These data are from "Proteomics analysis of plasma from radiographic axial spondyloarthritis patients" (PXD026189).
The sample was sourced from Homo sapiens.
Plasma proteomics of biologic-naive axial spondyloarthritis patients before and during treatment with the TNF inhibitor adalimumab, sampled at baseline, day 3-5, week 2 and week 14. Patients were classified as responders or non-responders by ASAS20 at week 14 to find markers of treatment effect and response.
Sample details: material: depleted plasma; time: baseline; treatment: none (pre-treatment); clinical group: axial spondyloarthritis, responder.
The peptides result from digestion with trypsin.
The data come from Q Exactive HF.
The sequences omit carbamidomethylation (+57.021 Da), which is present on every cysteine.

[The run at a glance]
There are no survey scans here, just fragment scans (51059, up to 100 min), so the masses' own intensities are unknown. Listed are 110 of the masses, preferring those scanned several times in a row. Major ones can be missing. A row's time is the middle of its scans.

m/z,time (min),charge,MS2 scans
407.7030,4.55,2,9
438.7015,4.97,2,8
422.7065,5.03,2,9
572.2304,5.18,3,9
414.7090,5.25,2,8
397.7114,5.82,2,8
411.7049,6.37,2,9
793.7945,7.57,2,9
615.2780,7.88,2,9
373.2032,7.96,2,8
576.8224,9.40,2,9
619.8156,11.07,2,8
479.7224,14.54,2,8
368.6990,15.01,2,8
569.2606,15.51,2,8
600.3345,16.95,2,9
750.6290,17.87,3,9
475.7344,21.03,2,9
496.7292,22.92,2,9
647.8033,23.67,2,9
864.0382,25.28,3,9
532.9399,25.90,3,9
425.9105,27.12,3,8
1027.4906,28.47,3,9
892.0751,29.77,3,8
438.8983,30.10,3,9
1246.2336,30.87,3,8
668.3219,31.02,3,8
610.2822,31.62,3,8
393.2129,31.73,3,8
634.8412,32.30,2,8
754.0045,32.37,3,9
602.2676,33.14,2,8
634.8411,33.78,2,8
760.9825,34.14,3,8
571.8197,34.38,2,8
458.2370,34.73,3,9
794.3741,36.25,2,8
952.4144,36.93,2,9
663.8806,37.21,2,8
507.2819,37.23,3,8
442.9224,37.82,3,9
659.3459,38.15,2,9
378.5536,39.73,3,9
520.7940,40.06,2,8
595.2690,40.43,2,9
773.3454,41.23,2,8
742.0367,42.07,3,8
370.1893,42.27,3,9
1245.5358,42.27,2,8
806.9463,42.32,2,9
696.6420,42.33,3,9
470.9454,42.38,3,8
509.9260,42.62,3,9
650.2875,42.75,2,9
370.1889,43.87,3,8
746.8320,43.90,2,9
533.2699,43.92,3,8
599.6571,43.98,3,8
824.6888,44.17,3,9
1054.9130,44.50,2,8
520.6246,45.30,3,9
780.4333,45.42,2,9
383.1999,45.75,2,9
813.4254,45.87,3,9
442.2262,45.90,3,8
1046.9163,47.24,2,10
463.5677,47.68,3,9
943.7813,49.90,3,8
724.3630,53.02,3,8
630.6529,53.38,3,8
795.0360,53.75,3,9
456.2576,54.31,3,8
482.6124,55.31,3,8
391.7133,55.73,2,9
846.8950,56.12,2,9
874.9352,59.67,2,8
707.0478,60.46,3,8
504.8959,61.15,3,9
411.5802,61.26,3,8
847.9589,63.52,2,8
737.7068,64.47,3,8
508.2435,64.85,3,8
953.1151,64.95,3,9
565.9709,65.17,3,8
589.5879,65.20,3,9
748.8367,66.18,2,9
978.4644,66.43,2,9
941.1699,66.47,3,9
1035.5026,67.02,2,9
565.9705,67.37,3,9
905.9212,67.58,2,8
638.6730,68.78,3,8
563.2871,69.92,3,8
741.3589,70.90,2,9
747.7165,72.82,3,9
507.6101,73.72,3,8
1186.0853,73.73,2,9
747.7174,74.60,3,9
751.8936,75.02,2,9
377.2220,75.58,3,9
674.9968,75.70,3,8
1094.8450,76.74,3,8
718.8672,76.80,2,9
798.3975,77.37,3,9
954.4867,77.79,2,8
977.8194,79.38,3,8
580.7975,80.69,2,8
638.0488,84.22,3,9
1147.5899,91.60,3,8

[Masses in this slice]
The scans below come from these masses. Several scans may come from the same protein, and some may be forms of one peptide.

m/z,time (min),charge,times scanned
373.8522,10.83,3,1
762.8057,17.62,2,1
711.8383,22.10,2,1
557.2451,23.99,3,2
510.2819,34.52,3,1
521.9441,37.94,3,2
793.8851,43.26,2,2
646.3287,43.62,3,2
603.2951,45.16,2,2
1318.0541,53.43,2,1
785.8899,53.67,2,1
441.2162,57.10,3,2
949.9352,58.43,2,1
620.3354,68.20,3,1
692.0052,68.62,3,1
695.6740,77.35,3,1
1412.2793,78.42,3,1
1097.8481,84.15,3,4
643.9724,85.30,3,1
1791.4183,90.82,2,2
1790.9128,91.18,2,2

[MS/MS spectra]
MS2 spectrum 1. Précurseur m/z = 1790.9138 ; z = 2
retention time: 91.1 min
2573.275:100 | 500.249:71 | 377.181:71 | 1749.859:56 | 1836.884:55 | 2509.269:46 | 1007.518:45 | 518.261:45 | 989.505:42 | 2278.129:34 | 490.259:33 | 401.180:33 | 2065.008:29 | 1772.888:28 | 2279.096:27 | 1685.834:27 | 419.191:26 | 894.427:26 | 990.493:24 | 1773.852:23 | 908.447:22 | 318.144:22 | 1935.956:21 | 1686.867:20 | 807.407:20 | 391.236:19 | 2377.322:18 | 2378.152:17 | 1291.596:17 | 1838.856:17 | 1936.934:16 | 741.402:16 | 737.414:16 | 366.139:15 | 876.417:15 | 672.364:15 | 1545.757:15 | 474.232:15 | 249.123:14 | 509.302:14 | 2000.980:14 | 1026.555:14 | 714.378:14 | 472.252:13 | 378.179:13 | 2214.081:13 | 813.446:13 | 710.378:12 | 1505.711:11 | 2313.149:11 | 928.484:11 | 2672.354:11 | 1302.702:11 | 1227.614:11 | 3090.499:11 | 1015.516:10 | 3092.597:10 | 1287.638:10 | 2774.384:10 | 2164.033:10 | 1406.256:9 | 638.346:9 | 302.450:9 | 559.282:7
Marked peaks:
| m/z | ion |
|---|---|
| 249.12 | b2 |
| 318.14 | internal-PGY |
| 377.18 | b3 |
| 391.24 | y3 |
| 419.19 | internal-PGYT |
| 472.25 | b4-H2O |
| 490.26 | b4 |
| 509.30 | internal-PVVNV |
| 518.26 | internal-PGYTV |
| 638.35 | internal-PVVNVE |
| 710.38 | y6 |
| 807.41 | b7 |
| 908.45 | b8 |
| 928.48 | y8 |
| 989.51 | b9-H2O |
| 990.49 | b9-NH3 |
| 1007.52 | b9 |
| 1015.52 | y9 |
| 1291.60 | y11 |
| 1302.70 | b12 |
| 1505.71 | y13 |
| 1545.76 | y28²⁺ |
| 1749.86 | y15 |
| 1772.89 | y16-CH4SO |
| 1836.88 | y16 |
| 1935.96 | y17 |
| 2000.98 | y18-CH4SO |
| 2065.01 | y18 |
| 2164.03 | y19 |
| 2278.13 | y20 |
| 2573.28 | y23 |
| 2672.35 | y24 |
| 3090.50 | b28 |
Suggested sequence: TFQIPGYTVPVVNVEVSPFTIEM[Oxidation]SAFGYVFPK as its M+1 isotope
ID confidence: 0.99
Protein: Apolipoprotein B-100 (APOB, P04114)

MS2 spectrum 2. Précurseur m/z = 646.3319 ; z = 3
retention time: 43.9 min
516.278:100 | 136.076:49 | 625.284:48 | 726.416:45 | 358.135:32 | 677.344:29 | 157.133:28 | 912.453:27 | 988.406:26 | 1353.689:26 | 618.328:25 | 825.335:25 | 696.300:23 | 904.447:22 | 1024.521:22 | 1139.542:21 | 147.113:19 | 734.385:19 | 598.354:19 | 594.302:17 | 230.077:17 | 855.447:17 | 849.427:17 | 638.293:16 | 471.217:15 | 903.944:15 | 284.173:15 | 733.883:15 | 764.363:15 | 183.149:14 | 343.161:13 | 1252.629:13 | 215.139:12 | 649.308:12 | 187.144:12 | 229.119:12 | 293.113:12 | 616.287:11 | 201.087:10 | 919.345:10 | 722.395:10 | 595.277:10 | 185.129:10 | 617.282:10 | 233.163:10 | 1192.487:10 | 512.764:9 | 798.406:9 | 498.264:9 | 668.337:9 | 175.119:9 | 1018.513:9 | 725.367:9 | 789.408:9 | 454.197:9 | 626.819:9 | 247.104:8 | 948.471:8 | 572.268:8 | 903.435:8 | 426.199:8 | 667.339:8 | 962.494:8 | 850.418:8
Marked peaks:
| m/z | ion |
|---|---|
| 136.08 | Y immonium |
| 147.11 | y1 |
| 229.12 | b2 |
| 284.17 | y2 |
| 343.16 | b3 |
| 358.14 | internal-N[Deamidated]NQ |
| 454.20 | b4-NH3 |
| 471.22 | b4 |
| 512.76 | y8²⁺ |
| 594.30 | y4 |
| 626.82 | y10²⁺ |
| 667.34 | b6-H2O |
| 677.34 | y11²⁺ |
| 722.40 | y5 |
| 725.37 | y12-NH3²⁺ |
| 733.88 | y12²⁺ |
| 734.39 | y12²⁺+i |
| 789.41 | y13-NH3²⁺ |
| 903.44 | y15-H2O²⁺ |
| 903.94 | y15-NH3²⁺ |
| 904.45 | y15-NH3²⁺+i |
| 912.45 | y15²⁺ |
| 1024.52 | y8 |
| 1139.54 | y9 |
| 1252.63 | y10 |
| 1353.69 | y11 |
Suggested sequence: IN[Deamidated]NQLTLDSNTKYFHK
ID confidence: 0.95
Protein: Apolipoprotein B-100 (APOB, P04114)

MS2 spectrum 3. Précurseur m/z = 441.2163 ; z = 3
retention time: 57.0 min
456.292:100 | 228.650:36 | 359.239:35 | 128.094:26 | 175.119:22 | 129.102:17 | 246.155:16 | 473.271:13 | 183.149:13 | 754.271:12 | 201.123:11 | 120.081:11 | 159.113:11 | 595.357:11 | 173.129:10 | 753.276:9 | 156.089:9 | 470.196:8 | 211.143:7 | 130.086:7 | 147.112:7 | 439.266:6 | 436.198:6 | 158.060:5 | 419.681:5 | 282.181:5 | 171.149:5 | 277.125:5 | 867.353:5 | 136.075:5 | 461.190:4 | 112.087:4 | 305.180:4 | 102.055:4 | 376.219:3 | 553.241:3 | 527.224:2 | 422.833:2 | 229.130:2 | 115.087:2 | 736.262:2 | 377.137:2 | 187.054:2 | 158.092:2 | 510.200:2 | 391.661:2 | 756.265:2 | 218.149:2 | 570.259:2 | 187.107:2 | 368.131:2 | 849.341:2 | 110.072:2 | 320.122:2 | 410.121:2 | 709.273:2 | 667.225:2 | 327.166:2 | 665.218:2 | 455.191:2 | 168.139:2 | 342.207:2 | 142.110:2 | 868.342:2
Marked peaks:
| m/z | ion |
|---|---|
| 102.06 | E immonium |
| 112.09 | R-NH3 immonium |
| 158.09 | y1-NH3 |
| 175.12 | y1 |
| 183.15 | internal-IP-CO |
| 211.14 | internal-IP |
| 228.65 | y4²⁺ |
| 229.13 | y2-NH3 |
| 246.16 | y2 |
| 282.18 | internal-PLA |
| 359.24 | y3 |
| 368.13 | b6-H2O²⁺ |
| 377.14 | b6²⁺ |
| 410.12 | b3 |
| 439.27 | y4-NH3 |
| 456.29 | y4 |
Suggested sequence: DLKVEDIPLAR with an iron(III) ion in place of three protons (+52.911 Da); the site is not settled
ID confidence: 0.90
Protein: Apolipoprotein B-100 (APOB, P04114)

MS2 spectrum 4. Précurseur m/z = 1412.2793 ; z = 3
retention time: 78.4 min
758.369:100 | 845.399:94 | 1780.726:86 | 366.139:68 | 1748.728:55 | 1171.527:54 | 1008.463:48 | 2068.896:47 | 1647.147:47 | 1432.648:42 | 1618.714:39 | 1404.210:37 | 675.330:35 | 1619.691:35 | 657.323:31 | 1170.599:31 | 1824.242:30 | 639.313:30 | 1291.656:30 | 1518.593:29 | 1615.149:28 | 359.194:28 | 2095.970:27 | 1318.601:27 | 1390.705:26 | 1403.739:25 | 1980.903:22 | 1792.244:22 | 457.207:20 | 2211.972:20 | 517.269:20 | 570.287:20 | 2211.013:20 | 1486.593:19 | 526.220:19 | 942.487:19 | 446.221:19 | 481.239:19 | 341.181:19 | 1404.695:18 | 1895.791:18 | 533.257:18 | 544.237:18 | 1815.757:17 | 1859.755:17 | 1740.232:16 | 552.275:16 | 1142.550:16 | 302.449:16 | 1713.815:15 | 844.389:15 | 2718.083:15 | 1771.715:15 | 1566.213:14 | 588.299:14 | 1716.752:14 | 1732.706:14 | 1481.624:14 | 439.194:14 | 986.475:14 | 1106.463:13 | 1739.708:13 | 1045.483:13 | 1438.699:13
Marked peaks:
| m/z | ion |
|---|---|
| 341.18 | b4-H2O |
| 359.19 | b4 |
| 446.22 | b5 |
| 517.27 | b6 |
| 533.26 | y5 |
| 570.29 | b7-H2O |
| 588.30 | b7 |
| 657.32 | b8-H2O |
| 675.33 | b8 |
| 758.37 | y7 |
| 845.40 | y8 |
| 942.49 | b11 |
| 1008.46 | y9 |
| 1171.53 | y10 |
| 1318.60 | y11 |
| 1432.65 | y12 |
| 1486.59 | y25-CH4SO²⁺ |
| 1518.59 | y25²⁺ |
| 1618.71 | y13 |
| 1647.15 | y28²⁺ |
| 1771.72 | y31-H2O²⁺ |
| 1780.73 | y31²⁺ |
| 1815.76 | y32-NH3²⁺ |
| 1824.24 | y32²⁺ |
| 1859.76 | y33²⁺ |
| 1980.90 | y16 |
| 2095.97 | y17 |
Suggested sequence: GISTSAASPAVGTVGM[Oxidation]DM[Oxidation]DEDDDFSKWNFYYSPQSSPDK
ID confidence: 0.90
Protein: Apolipoprotein B-100 (APOB, P04114)

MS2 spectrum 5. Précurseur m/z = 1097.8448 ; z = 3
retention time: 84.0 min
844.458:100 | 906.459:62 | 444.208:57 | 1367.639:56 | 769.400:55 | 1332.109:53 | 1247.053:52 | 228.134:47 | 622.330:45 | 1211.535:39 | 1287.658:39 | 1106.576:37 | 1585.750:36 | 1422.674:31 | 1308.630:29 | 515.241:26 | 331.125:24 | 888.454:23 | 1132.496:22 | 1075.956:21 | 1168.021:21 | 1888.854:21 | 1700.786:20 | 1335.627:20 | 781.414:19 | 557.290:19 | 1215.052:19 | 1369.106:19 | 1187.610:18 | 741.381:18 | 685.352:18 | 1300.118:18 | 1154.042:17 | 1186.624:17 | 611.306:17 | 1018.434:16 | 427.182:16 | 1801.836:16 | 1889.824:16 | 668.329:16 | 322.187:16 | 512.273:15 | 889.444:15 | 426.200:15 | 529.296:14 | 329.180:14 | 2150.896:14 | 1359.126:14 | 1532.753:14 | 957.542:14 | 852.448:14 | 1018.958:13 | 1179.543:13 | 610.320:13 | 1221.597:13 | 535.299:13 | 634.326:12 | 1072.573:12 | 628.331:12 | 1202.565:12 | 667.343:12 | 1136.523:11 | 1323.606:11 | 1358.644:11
Marked peaks:
| m/z | ion |
|---|---|
| 228.13 | b2 |
| 322.19 | y2 |
| 329.18 | b3 |
| 331.13 | internal-NTD |
| 426.20 | b4-H2O |
| 427.18 | b4-NH3 |
| 444.21 | b4 |
| 529.30 | a5 |
| 535.30 | y4 |
| 557.29 | b5 |
| 610.32 | b6-H2O |
| 611.31 | y10²⁺ |
| 622.33 | y5 |
| 628.33 | b6 |
| 667.34 | b7-H2O |
| 668.33 | b7-NH3 |
| 685.35 | b7 |
| 769.40 | y6 |
| 781.41 | b8-NH3 |
| 852.45 | b9-NH3 |
| 888.45 | y7-H2O |
| 889.44 | y7-NH3 |
| 906.46 | y7 |
| 1018.43 | y17²⁺ |
| 1075.96 | y18²⁺ |
| 1106.58 | y9 |
| 1132.50 | y19²⁺ |
| 1168.02 | y20²⁺ |
| 1179.54 | y21-CH4SO²⁺ |
| 1211.54 | y21²⁺ |
| 1215.05 | y22-CH4SO²⁺ |
| 1221.60 | y10 |
| 1247.05 | y22²⁺ |
| 1308.63 | y11 |
| 1323.61 | y24-NH3²⁺ |
| 1332.11 | y24²⁺ |
| 1335.63 | y25-CH4SO²⁺ |
| 1359.13 | y25-NH3²⁺ |
| 1367.64 | y25²⁺ |
| 1422.67 | y12 |
| 1585.75 | y13 |
| 1700.79 | y14 |
| 1801.84 | y15 |
| 1888.85 | y16 |
| 2150.90 | y18 |
Suggested sequence: LNTDIAGLASAIDM[Oxidation]STN[Deamidated]YNSDSLHFSNVFR as its M+1 isotope
ID confidence: 0.90
Protein: Apolipoprotein B-100 (APOB, P04114)

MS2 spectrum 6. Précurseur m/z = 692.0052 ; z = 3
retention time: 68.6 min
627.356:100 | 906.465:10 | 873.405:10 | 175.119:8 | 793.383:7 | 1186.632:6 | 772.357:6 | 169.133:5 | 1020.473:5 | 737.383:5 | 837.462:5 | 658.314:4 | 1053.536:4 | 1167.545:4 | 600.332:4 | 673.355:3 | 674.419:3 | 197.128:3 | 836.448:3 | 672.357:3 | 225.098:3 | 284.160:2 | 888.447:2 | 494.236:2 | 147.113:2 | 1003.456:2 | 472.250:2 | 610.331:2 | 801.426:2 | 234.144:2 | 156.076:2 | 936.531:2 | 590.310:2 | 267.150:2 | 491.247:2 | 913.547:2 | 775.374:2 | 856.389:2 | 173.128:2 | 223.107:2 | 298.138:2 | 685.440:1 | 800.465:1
Marked peaks:
| m/z | ion |
|---|---|
| 147.11 | y1 |
| 225.10 | a2 |
| 234.14 | y2 |
| 472.25 | y4 |
| 494.24 | b4 |
| 658.31 | y6 |
| 772.36 | y7 |
| 775.37 | b7-H2O |
| 793.38 | b7 |
| 873.41 | y8 |
| 906.47 | b8 |
| 1003.46 | y9-NH3 |
| 1020.47 | y9 |
| 1053.54 | b9 |
| 1167.55 | y10 |
Suggested sequence: N[Deamidated]HLQLEGLFFTNGEHTSK as its M+1 isotope
ID confidence: 0.85
Protein: Apolipoprotein B-100 (APOB, P04114)

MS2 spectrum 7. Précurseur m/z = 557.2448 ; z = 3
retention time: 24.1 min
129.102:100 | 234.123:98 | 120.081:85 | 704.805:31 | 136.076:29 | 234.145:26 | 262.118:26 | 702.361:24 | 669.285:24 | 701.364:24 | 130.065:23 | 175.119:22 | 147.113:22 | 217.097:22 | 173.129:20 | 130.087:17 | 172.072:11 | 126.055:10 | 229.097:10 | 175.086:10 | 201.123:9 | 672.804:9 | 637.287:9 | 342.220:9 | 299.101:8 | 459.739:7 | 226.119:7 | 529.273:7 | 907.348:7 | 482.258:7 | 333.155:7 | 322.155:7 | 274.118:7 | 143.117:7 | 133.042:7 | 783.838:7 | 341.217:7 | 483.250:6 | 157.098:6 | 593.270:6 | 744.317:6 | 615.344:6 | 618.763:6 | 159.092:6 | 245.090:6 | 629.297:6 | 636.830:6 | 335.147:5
Marked peaks:
| m/z | ion |
|---|---|
| 120.08 | F immonium |
| 129.10 | y1-H2O |
| 130.09 | y1-NH3 |
| 147.11 | y1 |
| 234.12 | a2 |
| 234.15 | y2 |
| 245.09 | b2-NH3 |
| 262.12 | b2 |
| 333.16 | b3 |
| 482.26 | y4 |
| 618.76 | y10²⁺ |
| 629.30 | y5 |
| 637.29 | y11-CH4SO²⁺ |
| 669.29 | y11²⁺ |
| 672.80 | y12-CH4SO²⁺ |
| 704.81 | y12²⁺ |
| 744.32 | y6 |
| 907.35 | y7 |
Suggested sequence: NFATSNKM[Dioxidation]DM[Oxidation]TFSK
ID confidence: 0.90
Protein: Apolipoprotein B-100 (APOB, P04114)

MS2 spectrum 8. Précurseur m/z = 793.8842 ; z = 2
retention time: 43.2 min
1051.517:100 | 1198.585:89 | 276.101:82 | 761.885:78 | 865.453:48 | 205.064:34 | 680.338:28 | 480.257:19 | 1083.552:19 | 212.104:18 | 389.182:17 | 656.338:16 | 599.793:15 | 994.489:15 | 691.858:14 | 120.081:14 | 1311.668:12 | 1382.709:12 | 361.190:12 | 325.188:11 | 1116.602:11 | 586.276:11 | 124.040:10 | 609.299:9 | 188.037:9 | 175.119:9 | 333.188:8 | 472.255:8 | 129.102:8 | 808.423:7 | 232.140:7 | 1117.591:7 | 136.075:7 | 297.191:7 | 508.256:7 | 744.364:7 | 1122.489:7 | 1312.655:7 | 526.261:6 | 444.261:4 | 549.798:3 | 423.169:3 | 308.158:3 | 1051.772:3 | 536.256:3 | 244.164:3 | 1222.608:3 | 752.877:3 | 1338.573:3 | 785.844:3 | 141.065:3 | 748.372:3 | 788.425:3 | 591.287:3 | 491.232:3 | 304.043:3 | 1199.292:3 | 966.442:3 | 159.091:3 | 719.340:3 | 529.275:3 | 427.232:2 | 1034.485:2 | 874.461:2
Marked peaks:
| m/z | ion |
|---|---|
| 120.08 | F immonium |
| 141.07 | b2-CH4SO |
| 175.12 | y1 |
| 205.06 | b2 |
| 212.10 | b3-CH4SO |
| 232.14 | y2 |
| 276.10 | b3 |
| 325.19 | b4-CH4SO |
| 333.19 | y3 |
| 361.19 | a4 |
| 389.18 | b4 |
| 472.26 | b5-CH4SO |
| 480.26 | y4 |
| 508.26 | a5 |
| 526.26 | y10²⁺ |
| 529.28 | b6-CH4SO |
| 536.26 | b5 |
| 591.29 | y5-H2O |
| 599.79 | y11²⁺ |
| 609.30 | y5 |
| 656.34 | y12²⁺ |
| 680.34 | y6 |
| 691.86 | y13²⁺ |
| 761.89 | p-CH4SO²⁺ |
| 808.42 | y7 |
| 865.45 | y8 |
| 994.49 | y9 |
| 1034.49 | y10-NH3 |
| 1051.52 | y10 |
| 1198.59 | y11 |
| 1311.67 | y12 |
| 1382.71 | y13 |
Suggested sequence: GM[Oxidation]ALFGEGKAEFTGR
ID confidence: 0.99
Protein: Apolipoprotein B-100 (APOB, P04114)

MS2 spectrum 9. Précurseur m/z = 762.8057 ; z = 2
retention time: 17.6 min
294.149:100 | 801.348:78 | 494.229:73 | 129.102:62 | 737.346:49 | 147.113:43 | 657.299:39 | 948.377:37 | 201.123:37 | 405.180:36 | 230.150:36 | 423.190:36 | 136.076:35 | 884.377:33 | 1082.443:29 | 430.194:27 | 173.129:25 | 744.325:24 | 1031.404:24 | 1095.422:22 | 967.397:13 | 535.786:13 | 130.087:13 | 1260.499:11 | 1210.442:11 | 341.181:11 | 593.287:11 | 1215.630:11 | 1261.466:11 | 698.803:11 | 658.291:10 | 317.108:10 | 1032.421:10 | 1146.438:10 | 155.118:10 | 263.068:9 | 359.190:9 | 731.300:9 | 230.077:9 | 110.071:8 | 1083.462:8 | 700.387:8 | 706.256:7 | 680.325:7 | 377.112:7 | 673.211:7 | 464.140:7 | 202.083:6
Marked peaks:
| m/z | ion |
|---|---|
| 129.10 | y1-H2O |
| 130.09 | y1-NH3 |
| 136.08 | Y immonium |
| 147.11 | y1 |
| 173.13 | a2 |
| 201.12 | b2 |
| 202.08 | internal-SN |
| 230.08 | internal-ND |
| 230.15 | y2-CH4SO |
| 294.15 | y2 |
| 317.11 | internal-SND |
| 359.19 | y3-CH4SO |
| 405.18 | y3-H2O |
| 423.19 | y3 |
| 430.19 | b4 |
| 494.23 | y4 |
| 657.30 | y5 |
| 680.33 | y6-CH4SO |
| 706.26 | y12²⁺ |
| 737.35 | y7-CH4SO |
| 744.33 | y6 |
| 801.35 | y7 |
| 1095.42 | y9 |
| 1210.44 | y10 |
Suggested sequence: LSNDMM[Dioxidation]GSYAEM[Oxidation]K
ID confidence: 0.60
Could also be: LSNDM[Dioxidation]MGSYAEM[Oxidation]K (0.30)
Protein: Apolipoprotein B-100 (APOB, P04114)

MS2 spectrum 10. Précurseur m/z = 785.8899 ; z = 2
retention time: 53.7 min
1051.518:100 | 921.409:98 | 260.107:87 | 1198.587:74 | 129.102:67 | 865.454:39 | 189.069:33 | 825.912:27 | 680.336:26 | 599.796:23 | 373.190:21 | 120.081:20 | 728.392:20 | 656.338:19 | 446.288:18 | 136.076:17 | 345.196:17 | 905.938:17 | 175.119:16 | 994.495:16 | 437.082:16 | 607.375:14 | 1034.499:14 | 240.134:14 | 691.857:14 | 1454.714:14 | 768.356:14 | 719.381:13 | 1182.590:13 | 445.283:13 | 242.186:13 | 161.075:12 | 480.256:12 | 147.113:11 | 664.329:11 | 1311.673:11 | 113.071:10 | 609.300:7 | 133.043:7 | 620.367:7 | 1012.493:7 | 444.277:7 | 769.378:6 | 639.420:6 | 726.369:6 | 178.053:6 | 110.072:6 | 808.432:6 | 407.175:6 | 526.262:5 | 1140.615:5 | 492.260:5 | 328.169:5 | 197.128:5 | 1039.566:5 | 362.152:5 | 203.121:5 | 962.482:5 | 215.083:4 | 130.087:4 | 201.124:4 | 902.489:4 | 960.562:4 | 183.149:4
Compared with scan 8, this peptide measures about 15.99 Da lighter. Recurring here: scan 8's y9, y10, y10²⁺, y11, y11²⁺, y12, y12²⁺ and y13²⁺. Moved by the same mass: that scan's b2 to 189.07, b3 to 260.11, b4 to 373.19.
Marked peaks:
| m/z | ion |
|---|---|
| 120.08 | F immonium |
| 161.08 | a2 |
| 175.12 | y1 |
| 189.07 | b2 |
| 260.11 | b3 |
| 345.20 | a4 |
| 373.19 | b4 |
| 480.26 | y4 |
| 526.26 | y10²⁺ |
| 599.80 | y11²⁺ |
| 609.30 | y5 |
| 656.34 | y12²⁺ |
| 680.34 | y6 |
| 691.86 | y13²⁺ |
| 808.43 | y7 |
| 865.45 | y8 |
| 962.48 | b10 |
| 994.50 | y9 |
| 1034.50 | y10-NH3 |
| 1051.52 | y10 |
| 1198.59 | y11 |
| 1311.67 | y12 |
Suggested sequence: GMALFGEGKAEFTGR
ID confidence: 0.99
Protein: Apolipoprotein B-100 (APOB, P04114)

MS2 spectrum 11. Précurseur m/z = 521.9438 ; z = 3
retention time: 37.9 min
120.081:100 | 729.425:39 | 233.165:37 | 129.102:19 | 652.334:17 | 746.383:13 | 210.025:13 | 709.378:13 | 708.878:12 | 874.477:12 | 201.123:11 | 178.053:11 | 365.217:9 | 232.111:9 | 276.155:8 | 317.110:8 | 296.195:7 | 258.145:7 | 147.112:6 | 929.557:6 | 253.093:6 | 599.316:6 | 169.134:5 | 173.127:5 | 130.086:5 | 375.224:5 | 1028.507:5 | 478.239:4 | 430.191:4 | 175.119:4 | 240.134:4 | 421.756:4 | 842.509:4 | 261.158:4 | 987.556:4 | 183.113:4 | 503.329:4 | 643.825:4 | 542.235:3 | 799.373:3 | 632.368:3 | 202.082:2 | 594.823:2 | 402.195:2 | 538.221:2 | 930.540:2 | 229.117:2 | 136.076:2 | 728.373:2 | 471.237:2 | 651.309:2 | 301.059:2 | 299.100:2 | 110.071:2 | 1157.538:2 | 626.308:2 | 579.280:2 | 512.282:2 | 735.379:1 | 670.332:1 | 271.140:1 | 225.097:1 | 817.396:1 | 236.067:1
Marked peaks:
| m/z | ion |
|---|---|
| 110.07 | H immonium |
| 120.08 | F immonium |
| 129.10 | y1-H2O |
| 130.09 | y1-NH3 |
| 147.11 | y1 |
| 201.12 | internal-LD-CO |
| 202.08 | internal-SN |
| 225.10 | internal-SH |
| 229.12 | internal-LD |
| 233.17 | a2 |
| 258.15 | y2-H2O |
| 261.16 | b2 |
| 276.16 | y2 |
| 299.10 | internal-DSN-H2O |
| 317.11 | internal-DSN |
| 375.22 | y3 |
| 430.19 | internal-LDSN |
| 471.24 | internal-FSHV |
| 512.28 | y4 |
| 594.82 | y10²⁺ |
| 599.32 | y5 |
| 643.83 | y11-NH3²⁺ |
| 652.33 | y11²⁺ |
| 708.88 | y12²⁺ |
| 709.38 | y12²⁺+i |
| 728.37 | y6-H2O |
| 746.38 | y6 |
| 874.48 | y7 |
| 987.56 | y8 |
Suggested sequence: FLDSNIKFSHVEK
ID confidence: 0.99
Protein: Apolipoprotein B-100 (APOB, P04114)

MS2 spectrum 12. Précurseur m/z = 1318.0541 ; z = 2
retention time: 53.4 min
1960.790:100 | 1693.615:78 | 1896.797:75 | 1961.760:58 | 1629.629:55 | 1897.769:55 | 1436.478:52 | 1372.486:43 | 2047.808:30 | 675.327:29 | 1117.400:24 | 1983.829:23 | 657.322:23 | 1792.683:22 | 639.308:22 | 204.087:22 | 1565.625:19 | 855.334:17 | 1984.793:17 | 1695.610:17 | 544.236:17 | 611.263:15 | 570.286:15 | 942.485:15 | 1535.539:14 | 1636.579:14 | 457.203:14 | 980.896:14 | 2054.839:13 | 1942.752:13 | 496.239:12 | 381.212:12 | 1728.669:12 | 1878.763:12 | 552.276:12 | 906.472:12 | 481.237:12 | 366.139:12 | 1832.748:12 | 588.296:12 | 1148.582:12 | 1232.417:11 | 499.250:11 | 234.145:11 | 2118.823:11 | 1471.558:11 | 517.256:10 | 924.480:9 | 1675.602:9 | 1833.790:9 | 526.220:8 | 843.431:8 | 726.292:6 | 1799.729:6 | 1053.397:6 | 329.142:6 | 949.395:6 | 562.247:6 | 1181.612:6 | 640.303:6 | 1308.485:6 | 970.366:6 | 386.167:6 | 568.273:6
Against scan 4, the neutral mass is about 1599.72 Da lighter. Recurring here: that scan's b6, b7, b8 and b11. Moved by the same mass: scan 4's y17 to 496.24 (y4 here).
Marked peaks:
| m/z | ion |
|---|---|
| 234.15 | y2 |
| 381.21 | y3 |
| 496.24 | y4 |
| 499.25 | b6-H2O |
| 517.26 | b6 |
| 570.29 | b7-H2O |
| 588.30 | b7 |
| 611.26 | y5 |
| 657.32 | b8-H2O |
| 675.33 | b8 |
| 726.29 | y6 |
| 843.43 | b10 |
| 855.33 | y7 |
| 924.48 | b11-H2O |
| 942.49 | b11 |
| 970.37 | y8 |
| 980.90 | y18²⁺ |
| 1053.40 | y9-CH4SO |
| 1117.40 | y9 |
| 1181.61 | b14-H2O |
| 1232.42 | y10 |
| 1372.49 | y12-CH4SO |
| 1436.48 | y12 |
| 1535.54 | y13 |
| 1636.58 | y14 |
| 1675.60 | y15-H2O |
| 1693.62 | y15 |
| 1792.68 | y16 |
| 1799.73 | y17-CH4SO |
| 1942.75 | y18-H2O |
| 1960.79 | y18 |
| 2047.81 | y19 |
| 2054.84 | y20-CH4SO |
| 2118.82 | y20 |
Suggested sequence: GISTSAASPAVGTVGM[Oxidation]DM[Oxidation]DEDDDFSK
ID confidence: 0.99
Protein: Apolipoprotein B-100 (APOB, P04114)

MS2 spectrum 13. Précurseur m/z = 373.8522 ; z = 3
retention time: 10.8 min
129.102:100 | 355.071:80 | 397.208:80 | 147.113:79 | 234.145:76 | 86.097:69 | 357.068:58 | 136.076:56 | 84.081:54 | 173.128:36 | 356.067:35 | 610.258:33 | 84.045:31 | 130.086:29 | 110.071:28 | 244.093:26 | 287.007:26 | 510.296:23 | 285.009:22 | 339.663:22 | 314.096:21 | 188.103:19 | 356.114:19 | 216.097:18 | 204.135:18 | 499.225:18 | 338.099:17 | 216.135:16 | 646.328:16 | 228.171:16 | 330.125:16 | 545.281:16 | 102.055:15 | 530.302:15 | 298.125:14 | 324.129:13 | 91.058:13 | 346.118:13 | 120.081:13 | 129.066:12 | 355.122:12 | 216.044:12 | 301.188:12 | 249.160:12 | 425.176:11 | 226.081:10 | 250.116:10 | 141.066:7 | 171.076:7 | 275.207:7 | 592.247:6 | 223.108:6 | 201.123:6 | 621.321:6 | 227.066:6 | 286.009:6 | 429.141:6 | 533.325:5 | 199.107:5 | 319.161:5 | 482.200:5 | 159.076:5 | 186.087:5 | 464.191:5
Marked peaks:
| m/z | ion |
|---|---|
| 84.05 | E-H2O immonium |
| 84.08 | K-NH3 immonium |
| 86.10 | L/I immonium |
| 102.06 | E immonium |
| 110.07 | H immonium |
| 129.10 | y1-H2O |
| 130.09 | y1-NH3 |
| 136.08 | Y immonium |
| 147.11 | y1 |
| 159.08 | a2 |
| 199.11 | y3²⁺ |
| 216.14 | y2-H2O |
| 234.15 | y2 |
| 324.13 | b3 |
| 397.21 | y3 |
| 425.18 | b4 |
| 464.19 | b5-H2O |
| 482.20 | b5 |
| 510.30 | y4 |
| 592.25 | b6-H2O |
| 610.26 | b6 |
| 621.32 | y5-NH3 |
Suggested sequence: GEHTGQLYSK
ID confidence: 0.99
Protein: Apolipoprotein B-100 (APOB, P04114)

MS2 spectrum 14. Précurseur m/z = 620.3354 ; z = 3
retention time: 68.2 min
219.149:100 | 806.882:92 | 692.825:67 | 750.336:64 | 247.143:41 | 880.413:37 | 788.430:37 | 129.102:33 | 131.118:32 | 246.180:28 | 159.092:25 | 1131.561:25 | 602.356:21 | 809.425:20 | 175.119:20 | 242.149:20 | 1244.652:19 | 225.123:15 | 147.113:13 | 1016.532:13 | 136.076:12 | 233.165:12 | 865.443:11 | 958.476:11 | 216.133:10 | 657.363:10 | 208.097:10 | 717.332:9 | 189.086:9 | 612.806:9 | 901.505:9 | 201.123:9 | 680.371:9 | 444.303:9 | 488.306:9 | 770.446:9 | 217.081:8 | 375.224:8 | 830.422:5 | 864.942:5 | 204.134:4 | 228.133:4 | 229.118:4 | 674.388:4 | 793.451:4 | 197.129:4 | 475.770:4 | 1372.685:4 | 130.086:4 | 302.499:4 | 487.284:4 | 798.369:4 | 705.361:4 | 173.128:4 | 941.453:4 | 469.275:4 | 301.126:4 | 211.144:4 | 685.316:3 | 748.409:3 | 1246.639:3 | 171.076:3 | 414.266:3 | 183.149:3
Marked peaks:
| m/z | ion |
|---|---|
| 129.10 | y1-H2O |
| 130.09 | y1-NH3 |
| 147.11 | y1 |
| 159.09 | W immonium |
| 225.12 | b2-NH3 |
| 242.15 | b2 |
| 246.18 | y2 |
| 375.22 | y3 |
| 488.31 | y4 |
| 602.36 | y5 |
| 788.43 | y6 |
| 809.43 | y14²⁺ |
| 864.94 | y15-NH3²⁺ |
| 901.51 | y7 |
| 941.45 | b9-NH3 |
| 958.48 | b9 |
| 1016.53 | y8 |
| 1131.56 | y9 |
| 1244.65 | y10 |
Suggested sequence: LQGTSKIDDIWNLEVK
ID confidence: 0.99
Protein: Apolipoprotein B-100 (APOB, P04114)

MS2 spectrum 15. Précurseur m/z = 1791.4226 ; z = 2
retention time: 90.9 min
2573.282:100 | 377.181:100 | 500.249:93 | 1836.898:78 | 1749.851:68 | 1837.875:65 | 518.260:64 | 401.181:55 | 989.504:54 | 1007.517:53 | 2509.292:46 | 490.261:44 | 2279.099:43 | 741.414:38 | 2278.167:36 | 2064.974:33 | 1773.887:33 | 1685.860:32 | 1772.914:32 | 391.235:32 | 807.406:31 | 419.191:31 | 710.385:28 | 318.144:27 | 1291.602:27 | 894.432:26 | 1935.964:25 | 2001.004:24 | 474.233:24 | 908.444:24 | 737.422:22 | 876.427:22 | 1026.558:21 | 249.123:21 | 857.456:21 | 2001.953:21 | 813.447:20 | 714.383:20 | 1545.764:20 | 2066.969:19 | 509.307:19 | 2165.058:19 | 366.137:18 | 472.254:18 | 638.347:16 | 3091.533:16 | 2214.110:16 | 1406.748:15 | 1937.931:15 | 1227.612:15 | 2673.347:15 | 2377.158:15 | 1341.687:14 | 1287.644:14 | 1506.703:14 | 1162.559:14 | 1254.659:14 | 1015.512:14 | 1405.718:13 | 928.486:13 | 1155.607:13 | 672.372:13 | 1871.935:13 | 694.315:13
Marked peaks:
| m/z | ion |
|---|---|
| 249.12 | b2 |
| 318.14 | internal-PGY |
| 377.18 | b3 |
| 391.24 | y3 |
| 419.19 | internal-PGYT |
| 472.25 | b4-H2O |
| 490.26 | b4 |
| 509.31 | internal-PVVNV |
| 518.26 | internal-PGYTV |
| 638.35 | internal-PVVNVE |
| 710.39 | y6 |
| 807.41 | b7 |
| 857.46 | y7 |
| 908.44 | b8 |
| 928.49 | y8 |
| 989.50 | b9-H2O |
| 1007.52 | b9 |
| 1015.51 | y9 |
| 1162.56 | y10 |
| 1291.60 | y11 |
| 1545.76 | y28²⁺ |
| 1685.86 | y15-CH4SO |
| 1749.85 | y15 |
| 1836.90 | y16 |
| 1935.96 | y17 |
| 2001.00 | y18-CH4SO |
| 2064.97 | y18 |
| 2214.11 | y20-CH4SO |
| 2377.16 | y21 |
| 2509.29 | y23-CH4SO |
| 2573.28 | y23 |
Suggested sequence: TFQIPGYTVPVVNVEVSPFTIEM[Oxidation]SAFGYVFPK as its M+2 isotope
ID confidence: 0.70
Could also be: TFQIPGYTVPVVN[Deamidated]VEVSPFTIEM[Oxidation]SAFGYVFPK as its M+1 isotope (0.30)
Protein: Apolipoprotein B-100 (APOB, P04114)

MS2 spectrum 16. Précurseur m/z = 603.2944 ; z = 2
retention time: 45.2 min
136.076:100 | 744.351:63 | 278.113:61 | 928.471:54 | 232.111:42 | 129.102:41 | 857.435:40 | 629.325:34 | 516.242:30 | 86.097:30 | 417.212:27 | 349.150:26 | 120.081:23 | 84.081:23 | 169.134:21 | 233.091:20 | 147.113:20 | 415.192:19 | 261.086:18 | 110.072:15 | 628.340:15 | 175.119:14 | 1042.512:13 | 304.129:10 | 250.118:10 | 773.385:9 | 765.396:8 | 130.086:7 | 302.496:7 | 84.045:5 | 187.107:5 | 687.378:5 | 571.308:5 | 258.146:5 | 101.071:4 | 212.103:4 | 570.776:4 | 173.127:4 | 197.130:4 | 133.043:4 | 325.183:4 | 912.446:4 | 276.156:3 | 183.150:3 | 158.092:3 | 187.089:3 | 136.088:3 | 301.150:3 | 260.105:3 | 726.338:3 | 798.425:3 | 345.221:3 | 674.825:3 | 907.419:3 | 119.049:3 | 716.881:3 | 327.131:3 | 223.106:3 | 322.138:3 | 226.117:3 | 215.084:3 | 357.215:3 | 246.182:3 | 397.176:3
Marked peaks:
| m/z | ion |
|---|---|
| 84.08 | K-NH3 immonium |
| 86.10 | L/I immonium |
| 129.10 | y1-H2O |
| 130.09 | y1-NH3 |
| 136.08 | Y immonium |
| 147.11 | y1 |
| 187.11 | y2-NH3 |
| 250.12 | a2 |
| 260.11 | b2-H2O |
| 261.09 | b2-NH3 |
| 278.11 | b2 |
| 301.15 | y3 |
| 349.15 | b3 |
| 415.19 | y4 |
| 516.24 | y5 |
| 629.33 | y6 |
| 726.34 | y7-H2O |
| 744.35 | y7 |
| 773.39 | b7-H2O |
| 857.44 | y8 |
| 928.47 | y9 |
| 1042.51 | y10 |
Suggested sequence: YNALDLTNN[Ammonia-loss]GK
ID confidence: 0.40
Could also be: YNALDLTN[Ammonia-loss]NGK (0.25)
Protein: Apolipoprotein B-100 (APOB, P04114), if the peptide is right

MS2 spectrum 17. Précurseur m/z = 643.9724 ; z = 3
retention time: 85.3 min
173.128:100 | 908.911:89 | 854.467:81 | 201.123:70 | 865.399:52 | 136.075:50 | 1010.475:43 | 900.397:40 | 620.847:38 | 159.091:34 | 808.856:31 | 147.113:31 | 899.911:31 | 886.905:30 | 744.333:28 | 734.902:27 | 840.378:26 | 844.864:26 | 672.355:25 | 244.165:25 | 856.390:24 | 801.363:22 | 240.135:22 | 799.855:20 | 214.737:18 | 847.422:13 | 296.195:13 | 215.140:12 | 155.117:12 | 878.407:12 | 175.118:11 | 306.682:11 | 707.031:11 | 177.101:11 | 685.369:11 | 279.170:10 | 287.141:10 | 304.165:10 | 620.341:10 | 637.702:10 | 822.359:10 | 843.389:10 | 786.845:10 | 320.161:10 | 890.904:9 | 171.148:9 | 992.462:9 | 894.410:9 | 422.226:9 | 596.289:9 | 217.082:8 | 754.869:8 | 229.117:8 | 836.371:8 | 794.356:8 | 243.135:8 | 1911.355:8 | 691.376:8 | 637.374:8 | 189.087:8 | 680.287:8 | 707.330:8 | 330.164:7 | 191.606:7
Marked peaks:
| m/z | ion |
|---|---|
| 136.08 | Y immonium |
| 147.11 | y1 |
| 173.13 | a2 |
| 189.09 | internal-TS |
| 201.12 | b2 |
| 215.14 | internal-LT |
| 217.08 | internal-ES |
| 243.14 | internal-LE |
| 296.20 | b3-H2O |
| 330.16 | internal-SLE |
| 422.23 | y4 |
| 744.33 | y13²⁺ |
| 799.86 | y14-H2O²⁺ |
| 808.86 | y14²⁺ |
| 856.39 | y15-H2O²⁺ |
| 865.40 | y15²⁺ |
| 899.91 | y16-H2O²⁺ |
| 900.40 | y16-NH3²⁺ |
| 908.91 | y16²⁺ |
Suggested sequence: LSLESLTSYFSIESSTK with a calcium ion in place of two protons (+37.947 Da); the site is not settled
ID confidence: 0.30
Protein: Apolipoprotein B-100 (APOB, P04114), if the peptide is right

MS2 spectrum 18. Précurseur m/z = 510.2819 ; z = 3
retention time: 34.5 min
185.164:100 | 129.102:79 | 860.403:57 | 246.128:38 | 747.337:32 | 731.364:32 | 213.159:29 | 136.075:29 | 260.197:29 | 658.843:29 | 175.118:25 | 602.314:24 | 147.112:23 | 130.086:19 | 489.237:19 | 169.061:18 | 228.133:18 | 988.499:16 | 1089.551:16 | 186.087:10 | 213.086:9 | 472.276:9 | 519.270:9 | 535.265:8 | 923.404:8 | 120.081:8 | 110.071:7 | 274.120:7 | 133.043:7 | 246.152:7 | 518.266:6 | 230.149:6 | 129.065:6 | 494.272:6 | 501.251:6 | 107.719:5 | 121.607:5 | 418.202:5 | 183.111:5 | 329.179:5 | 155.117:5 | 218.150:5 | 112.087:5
Marked peaks:
| m/z | ion |
|---|---|
| 112.09 | R-NH3 immonium |
| 175.12 | y1 |
| 185.16 | a2 |
| 186.09 | internal-AN |
| 213.16 | b2 |
| 228.13 | internal-LN |
| 230.15 | internal-TK |
| 329.18 | internal-LNT |
| 418.20 | y3 |
| 489.24 | y4 |
| 602.31 | y5 |
| 658.84 | y11²⁺ |
| 731.36 | y6 |
| 860.40 | y7 |
| 988.50 | y8 |
| 1089.55 | y9 |
Suggested sequence: LVLNTKEELANER
ID confidence: 0.99
Protein: Adenosine deaminase 2 (ADA2, Q9NZK5)

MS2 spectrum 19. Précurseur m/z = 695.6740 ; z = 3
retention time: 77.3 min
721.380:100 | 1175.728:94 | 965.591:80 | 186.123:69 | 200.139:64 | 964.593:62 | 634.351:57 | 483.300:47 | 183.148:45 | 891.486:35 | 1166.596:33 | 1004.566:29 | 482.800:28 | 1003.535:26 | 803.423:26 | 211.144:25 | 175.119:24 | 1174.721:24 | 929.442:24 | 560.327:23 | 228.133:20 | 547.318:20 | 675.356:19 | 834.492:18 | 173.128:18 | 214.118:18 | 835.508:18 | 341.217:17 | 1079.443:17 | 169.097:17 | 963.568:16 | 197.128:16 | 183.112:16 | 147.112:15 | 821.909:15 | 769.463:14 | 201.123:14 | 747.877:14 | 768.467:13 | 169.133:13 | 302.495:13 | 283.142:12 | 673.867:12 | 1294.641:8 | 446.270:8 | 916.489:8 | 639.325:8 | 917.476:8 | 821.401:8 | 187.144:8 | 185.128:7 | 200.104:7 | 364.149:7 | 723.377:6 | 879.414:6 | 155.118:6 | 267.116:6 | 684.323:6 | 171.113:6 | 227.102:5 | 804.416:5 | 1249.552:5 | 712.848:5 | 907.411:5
Marked peaks:
| m/z | ion |
|---|---|
| 175.12 | y1 |
| 200.14 | a2 |
| 228.13 | b2 |
| 364.15 | internal-TDF |
| 560.33 | y4 |
| 639.33 | y10-NH3²⁺ |
| 675.36 | y5 |
| 747.88 | y12²⁺ |
| 803.42 | y6 |
| 821.40 | y13²⁺ |
| 821.91 | y13²⁺+i |
| 916.49 | y7 |
| 929.44 | y15²⁺ |
| 1003.54 | y8 |
| 1166.60 | y9 |
| 1294.64 | y10 |
Suggested sequence: NLTDFAEQYSIQDWAKR
ID confidence: 0.99
Protein: Apolipoprotein B-100 (APOB, P04114)

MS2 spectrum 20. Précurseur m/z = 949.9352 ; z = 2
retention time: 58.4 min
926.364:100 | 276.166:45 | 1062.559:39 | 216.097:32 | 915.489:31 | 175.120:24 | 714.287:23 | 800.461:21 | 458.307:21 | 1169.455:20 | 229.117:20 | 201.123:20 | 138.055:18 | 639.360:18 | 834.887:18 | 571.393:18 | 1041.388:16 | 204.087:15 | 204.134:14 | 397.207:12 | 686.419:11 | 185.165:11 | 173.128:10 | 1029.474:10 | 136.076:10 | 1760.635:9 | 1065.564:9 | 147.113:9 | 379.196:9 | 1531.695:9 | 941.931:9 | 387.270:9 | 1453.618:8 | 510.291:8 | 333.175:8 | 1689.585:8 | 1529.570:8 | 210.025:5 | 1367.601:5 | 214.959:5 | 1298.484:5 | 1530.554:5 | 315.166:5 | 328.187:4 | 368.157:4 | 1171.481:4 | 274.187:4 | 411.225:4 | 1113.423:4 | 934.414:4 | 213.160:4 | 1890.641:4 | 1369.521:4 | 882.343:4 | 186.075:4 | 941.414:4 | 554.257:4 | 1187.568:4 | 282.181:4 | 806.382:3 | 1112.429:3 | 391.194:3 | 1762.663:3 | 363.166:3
Marked peaks:
| m/z | ion |
|---|---|
| 147.11 | y1 |
| 204.13 | y2 |
| 315.17 | y3-H2O |
| 333.18 | y3 |
| 368.16 | b3 |
| 834.89 | y15²⁺ |
| 941.41 | p-NH3²⁺ |
| 1453.62 | b13 |
| 1531.70 | y14 |
Suggested sequence: TEHGSEM[Dioxidation]LFFGNAIEGK
ID confidence: 0.40
Protein: Apolipoprotein B-100 (APOB, P04114), if the peptide is right

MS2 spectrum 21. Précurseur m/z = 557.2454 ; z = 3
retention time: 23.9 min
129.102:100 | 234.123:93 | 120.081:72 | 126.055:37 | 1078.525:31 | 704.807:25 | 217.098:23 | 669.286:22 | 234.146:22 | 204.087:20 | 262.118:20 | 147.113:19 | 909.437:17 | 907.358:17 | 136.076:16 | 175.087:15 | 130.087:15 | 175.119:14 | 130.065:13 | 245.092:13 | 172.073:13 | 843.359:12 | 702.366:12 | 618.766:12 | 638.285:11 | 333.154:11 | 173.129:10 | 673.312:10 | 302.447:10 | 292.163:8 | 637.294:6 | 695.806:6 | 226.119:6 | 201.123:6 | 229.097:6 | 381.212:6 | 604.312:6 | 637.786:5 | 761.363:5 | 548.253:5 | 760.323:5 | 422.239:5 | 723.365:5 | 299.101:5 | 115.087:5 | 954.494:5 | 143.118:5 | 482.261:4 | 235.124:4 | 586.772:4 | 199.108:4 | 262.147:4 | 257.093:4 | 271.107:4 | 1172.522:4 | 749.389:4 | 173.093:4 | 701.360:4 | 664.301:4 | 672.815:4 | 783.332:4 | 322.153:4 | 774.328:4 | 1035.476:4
The same precursor as scan 7 and at about the same time. A modification may sit on another residue here, which would move the fragments between the two sites. The peaks in common include that scan's b3, y1, y2, y4, y7, y10²⁺, y11²⁺ and y12²⁺.
Marked peaks:
| m/z | ion |
|---|---|
| 120.08 | F immonium |
| 129.10 | y1-H2O |
| 130.09 | y1-NH3 |
| 147.11 | y1 |
| 173.09 | internal-AT |
| 234.12 | a2 |
| 234.15 | y2 |
| 235.12 | a2+i |
| 245.09 | b2-NH3 |
| 262.12 | b2 |
| 333.15 | b3 |
| 381.21 | y3 |
| 482.26 | y4 |
| 618.77 | y10²⁺ |
| 637.29 | y11-CH4SO²⁺ |
| 669.29 | y11²⁺ |
| 695.81 | y12-H2O²⁺ |
| 704.81 | y12²⁺ |
| 760.32 | y6 |
| 843.36 | y7-CH4SO |
| 907.36 | y7 |
| 1172.52 | y10-CH4SO |
Suggested sequence: NFATSNKM[Oxidation]DM[Dioxidation]TFSK
ID confidence: 0.90
Protein: Apolipoprotein B-100 (APOB, P04114)

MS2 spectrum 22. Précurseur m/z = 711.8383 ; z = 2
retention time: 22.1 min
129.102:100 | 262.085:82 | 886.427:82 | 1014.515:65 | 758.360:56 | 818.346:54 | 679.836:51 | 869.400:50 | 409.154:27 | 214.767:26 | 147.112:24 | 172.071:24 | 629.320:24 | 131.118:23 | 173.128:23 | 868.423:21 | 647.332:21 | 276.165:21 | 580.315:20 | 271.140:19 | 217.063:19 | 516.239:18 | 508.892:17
Marked peaks:
| m/z | ion |
|---|---|
| 129.10 | y1-H2O |
| 147.11 | y1 |
| 172.07 | internal-GN |
| 262.09 | b2 |
| 409.15 | b3 |
| 516.24 | y5 |
| 629.32 | y6 |
| 679.84 | p-CH4SO²⁺ |
| 758.36 | y7 |
| 868.42 | y8-H2O |
| 869.40 | y8-NH3 |
| 886.43 | y8 |
| 1014.52 | y9 |
Suggested sequence: M[Oxidation]NFKQELN[Ammonia-loss]GNTK
ID confidence: 0.35
Could also be: M[Oxidation]NFKQELNGN[Ammonia-loss]TK (0.35)
Protein: Apolipoprotein B-100 (APOB, P04114), if the peptide is right

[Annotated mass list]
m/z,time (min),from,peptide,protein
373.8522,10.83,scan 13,GEHTGQLYSK,APOB
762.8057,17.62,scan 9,LSNDMM[Dioxidation]GSYAEM[Oxidation]K (site uncertain),APOB
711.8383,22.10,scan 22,M[Oxidation]NFKQELN[Ammonia-loss]GNTK (only a guess),"APOB, if the peptide is right"
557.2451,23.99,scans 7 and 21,NFATSNKM[Dioxidation]DM[Oxidation]TFSK,APOB
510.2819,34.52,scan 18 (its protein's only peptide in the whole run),LVLNTKEELANER,ADA2 (rests on one peptide)
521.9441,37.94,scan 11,FLDSNIKFSHVEK,APOB
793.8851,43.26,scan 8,GM[Oxidation]ALFGEGKAEFTGR,APOB
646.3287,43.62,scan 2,IN[Deamidated]NQLTLDSNTKYFHK,APOB
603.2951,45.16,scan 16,YNALDLTNN[Ammonia-loss]GK (only a guess),"APOB, if the peptide is right"
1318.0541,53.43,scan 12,GISTSAASPAVGTVGM[Oxidation]DM[Oxidation]DEDDDFSK,APOB
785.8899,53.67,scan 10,GMALFGEGKAEFTGR,APOB
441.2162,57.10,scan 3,"DLKVEDIPLAR plus an iron(III) ion in place of three protons (+52.911 Da), site not determined",APOB
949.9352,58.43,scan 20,TEHGSEM[Dioxidation]LFFGNAIEGK (only a guess),"APOB, if the peptide is right"
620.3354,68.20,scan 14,LQGTSKIDDIWNLEVK,APOB
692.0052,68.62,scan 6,N[Deamidated]HLQLEGLFFTNGEHTSK as its M+1 isotope,APOB
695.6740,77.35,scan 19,NLTDFAEQYSIQDWAKR,APOB
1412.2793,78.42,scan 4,GISTSAASPAVGTVGM[Oxidation]DM[Oxidation]DEDDDFSKWNFYYSPQSSPDK,APOB
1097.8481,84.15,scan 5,LNTDIAGLASAIDM[Oxidation]STN[Deamidated]YNSDSLHFSNVFR as its M+1 isotope,APOB
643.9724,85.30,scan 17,"LSLESLTSYFSIESSTK and a calcium ion in place of two protons (+37.947 Da), position not fixed by the fragments (only a guess)","APOB, if the peptide is right"
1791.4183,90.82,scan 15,TFQIPGYTVPVVNVEVSPFTIEM[Oxidation]SAFGYVFPK as its M+2 isotope (uncertain),APOB
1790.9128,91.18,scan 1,TFQIPGYTVPVVNVEVSPFTIEM[Oxidation]SAFGYVFPK as its M+1 isotope,APOB

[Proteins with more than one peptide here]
- Scans 1, 2, 3, 4, 5, 6, 7, 8, 9, 10, 11, 12, 13, 14, 15, 19 and 21: 14 peptides of Apolipoprotein B-100 (APOB, P04114). These scans cover residues 1430-1442, 1580-1593, 1738-1750, 1868-1897, 1921-1930, 2560-2576, 2695-2705, 2877-2892, 3006-3020, 3245-3276, 3532-3547, 3569-3586 and 3996-4034 of its 4563 residues. Scans 16, 17, 20 and 22 may belong here too.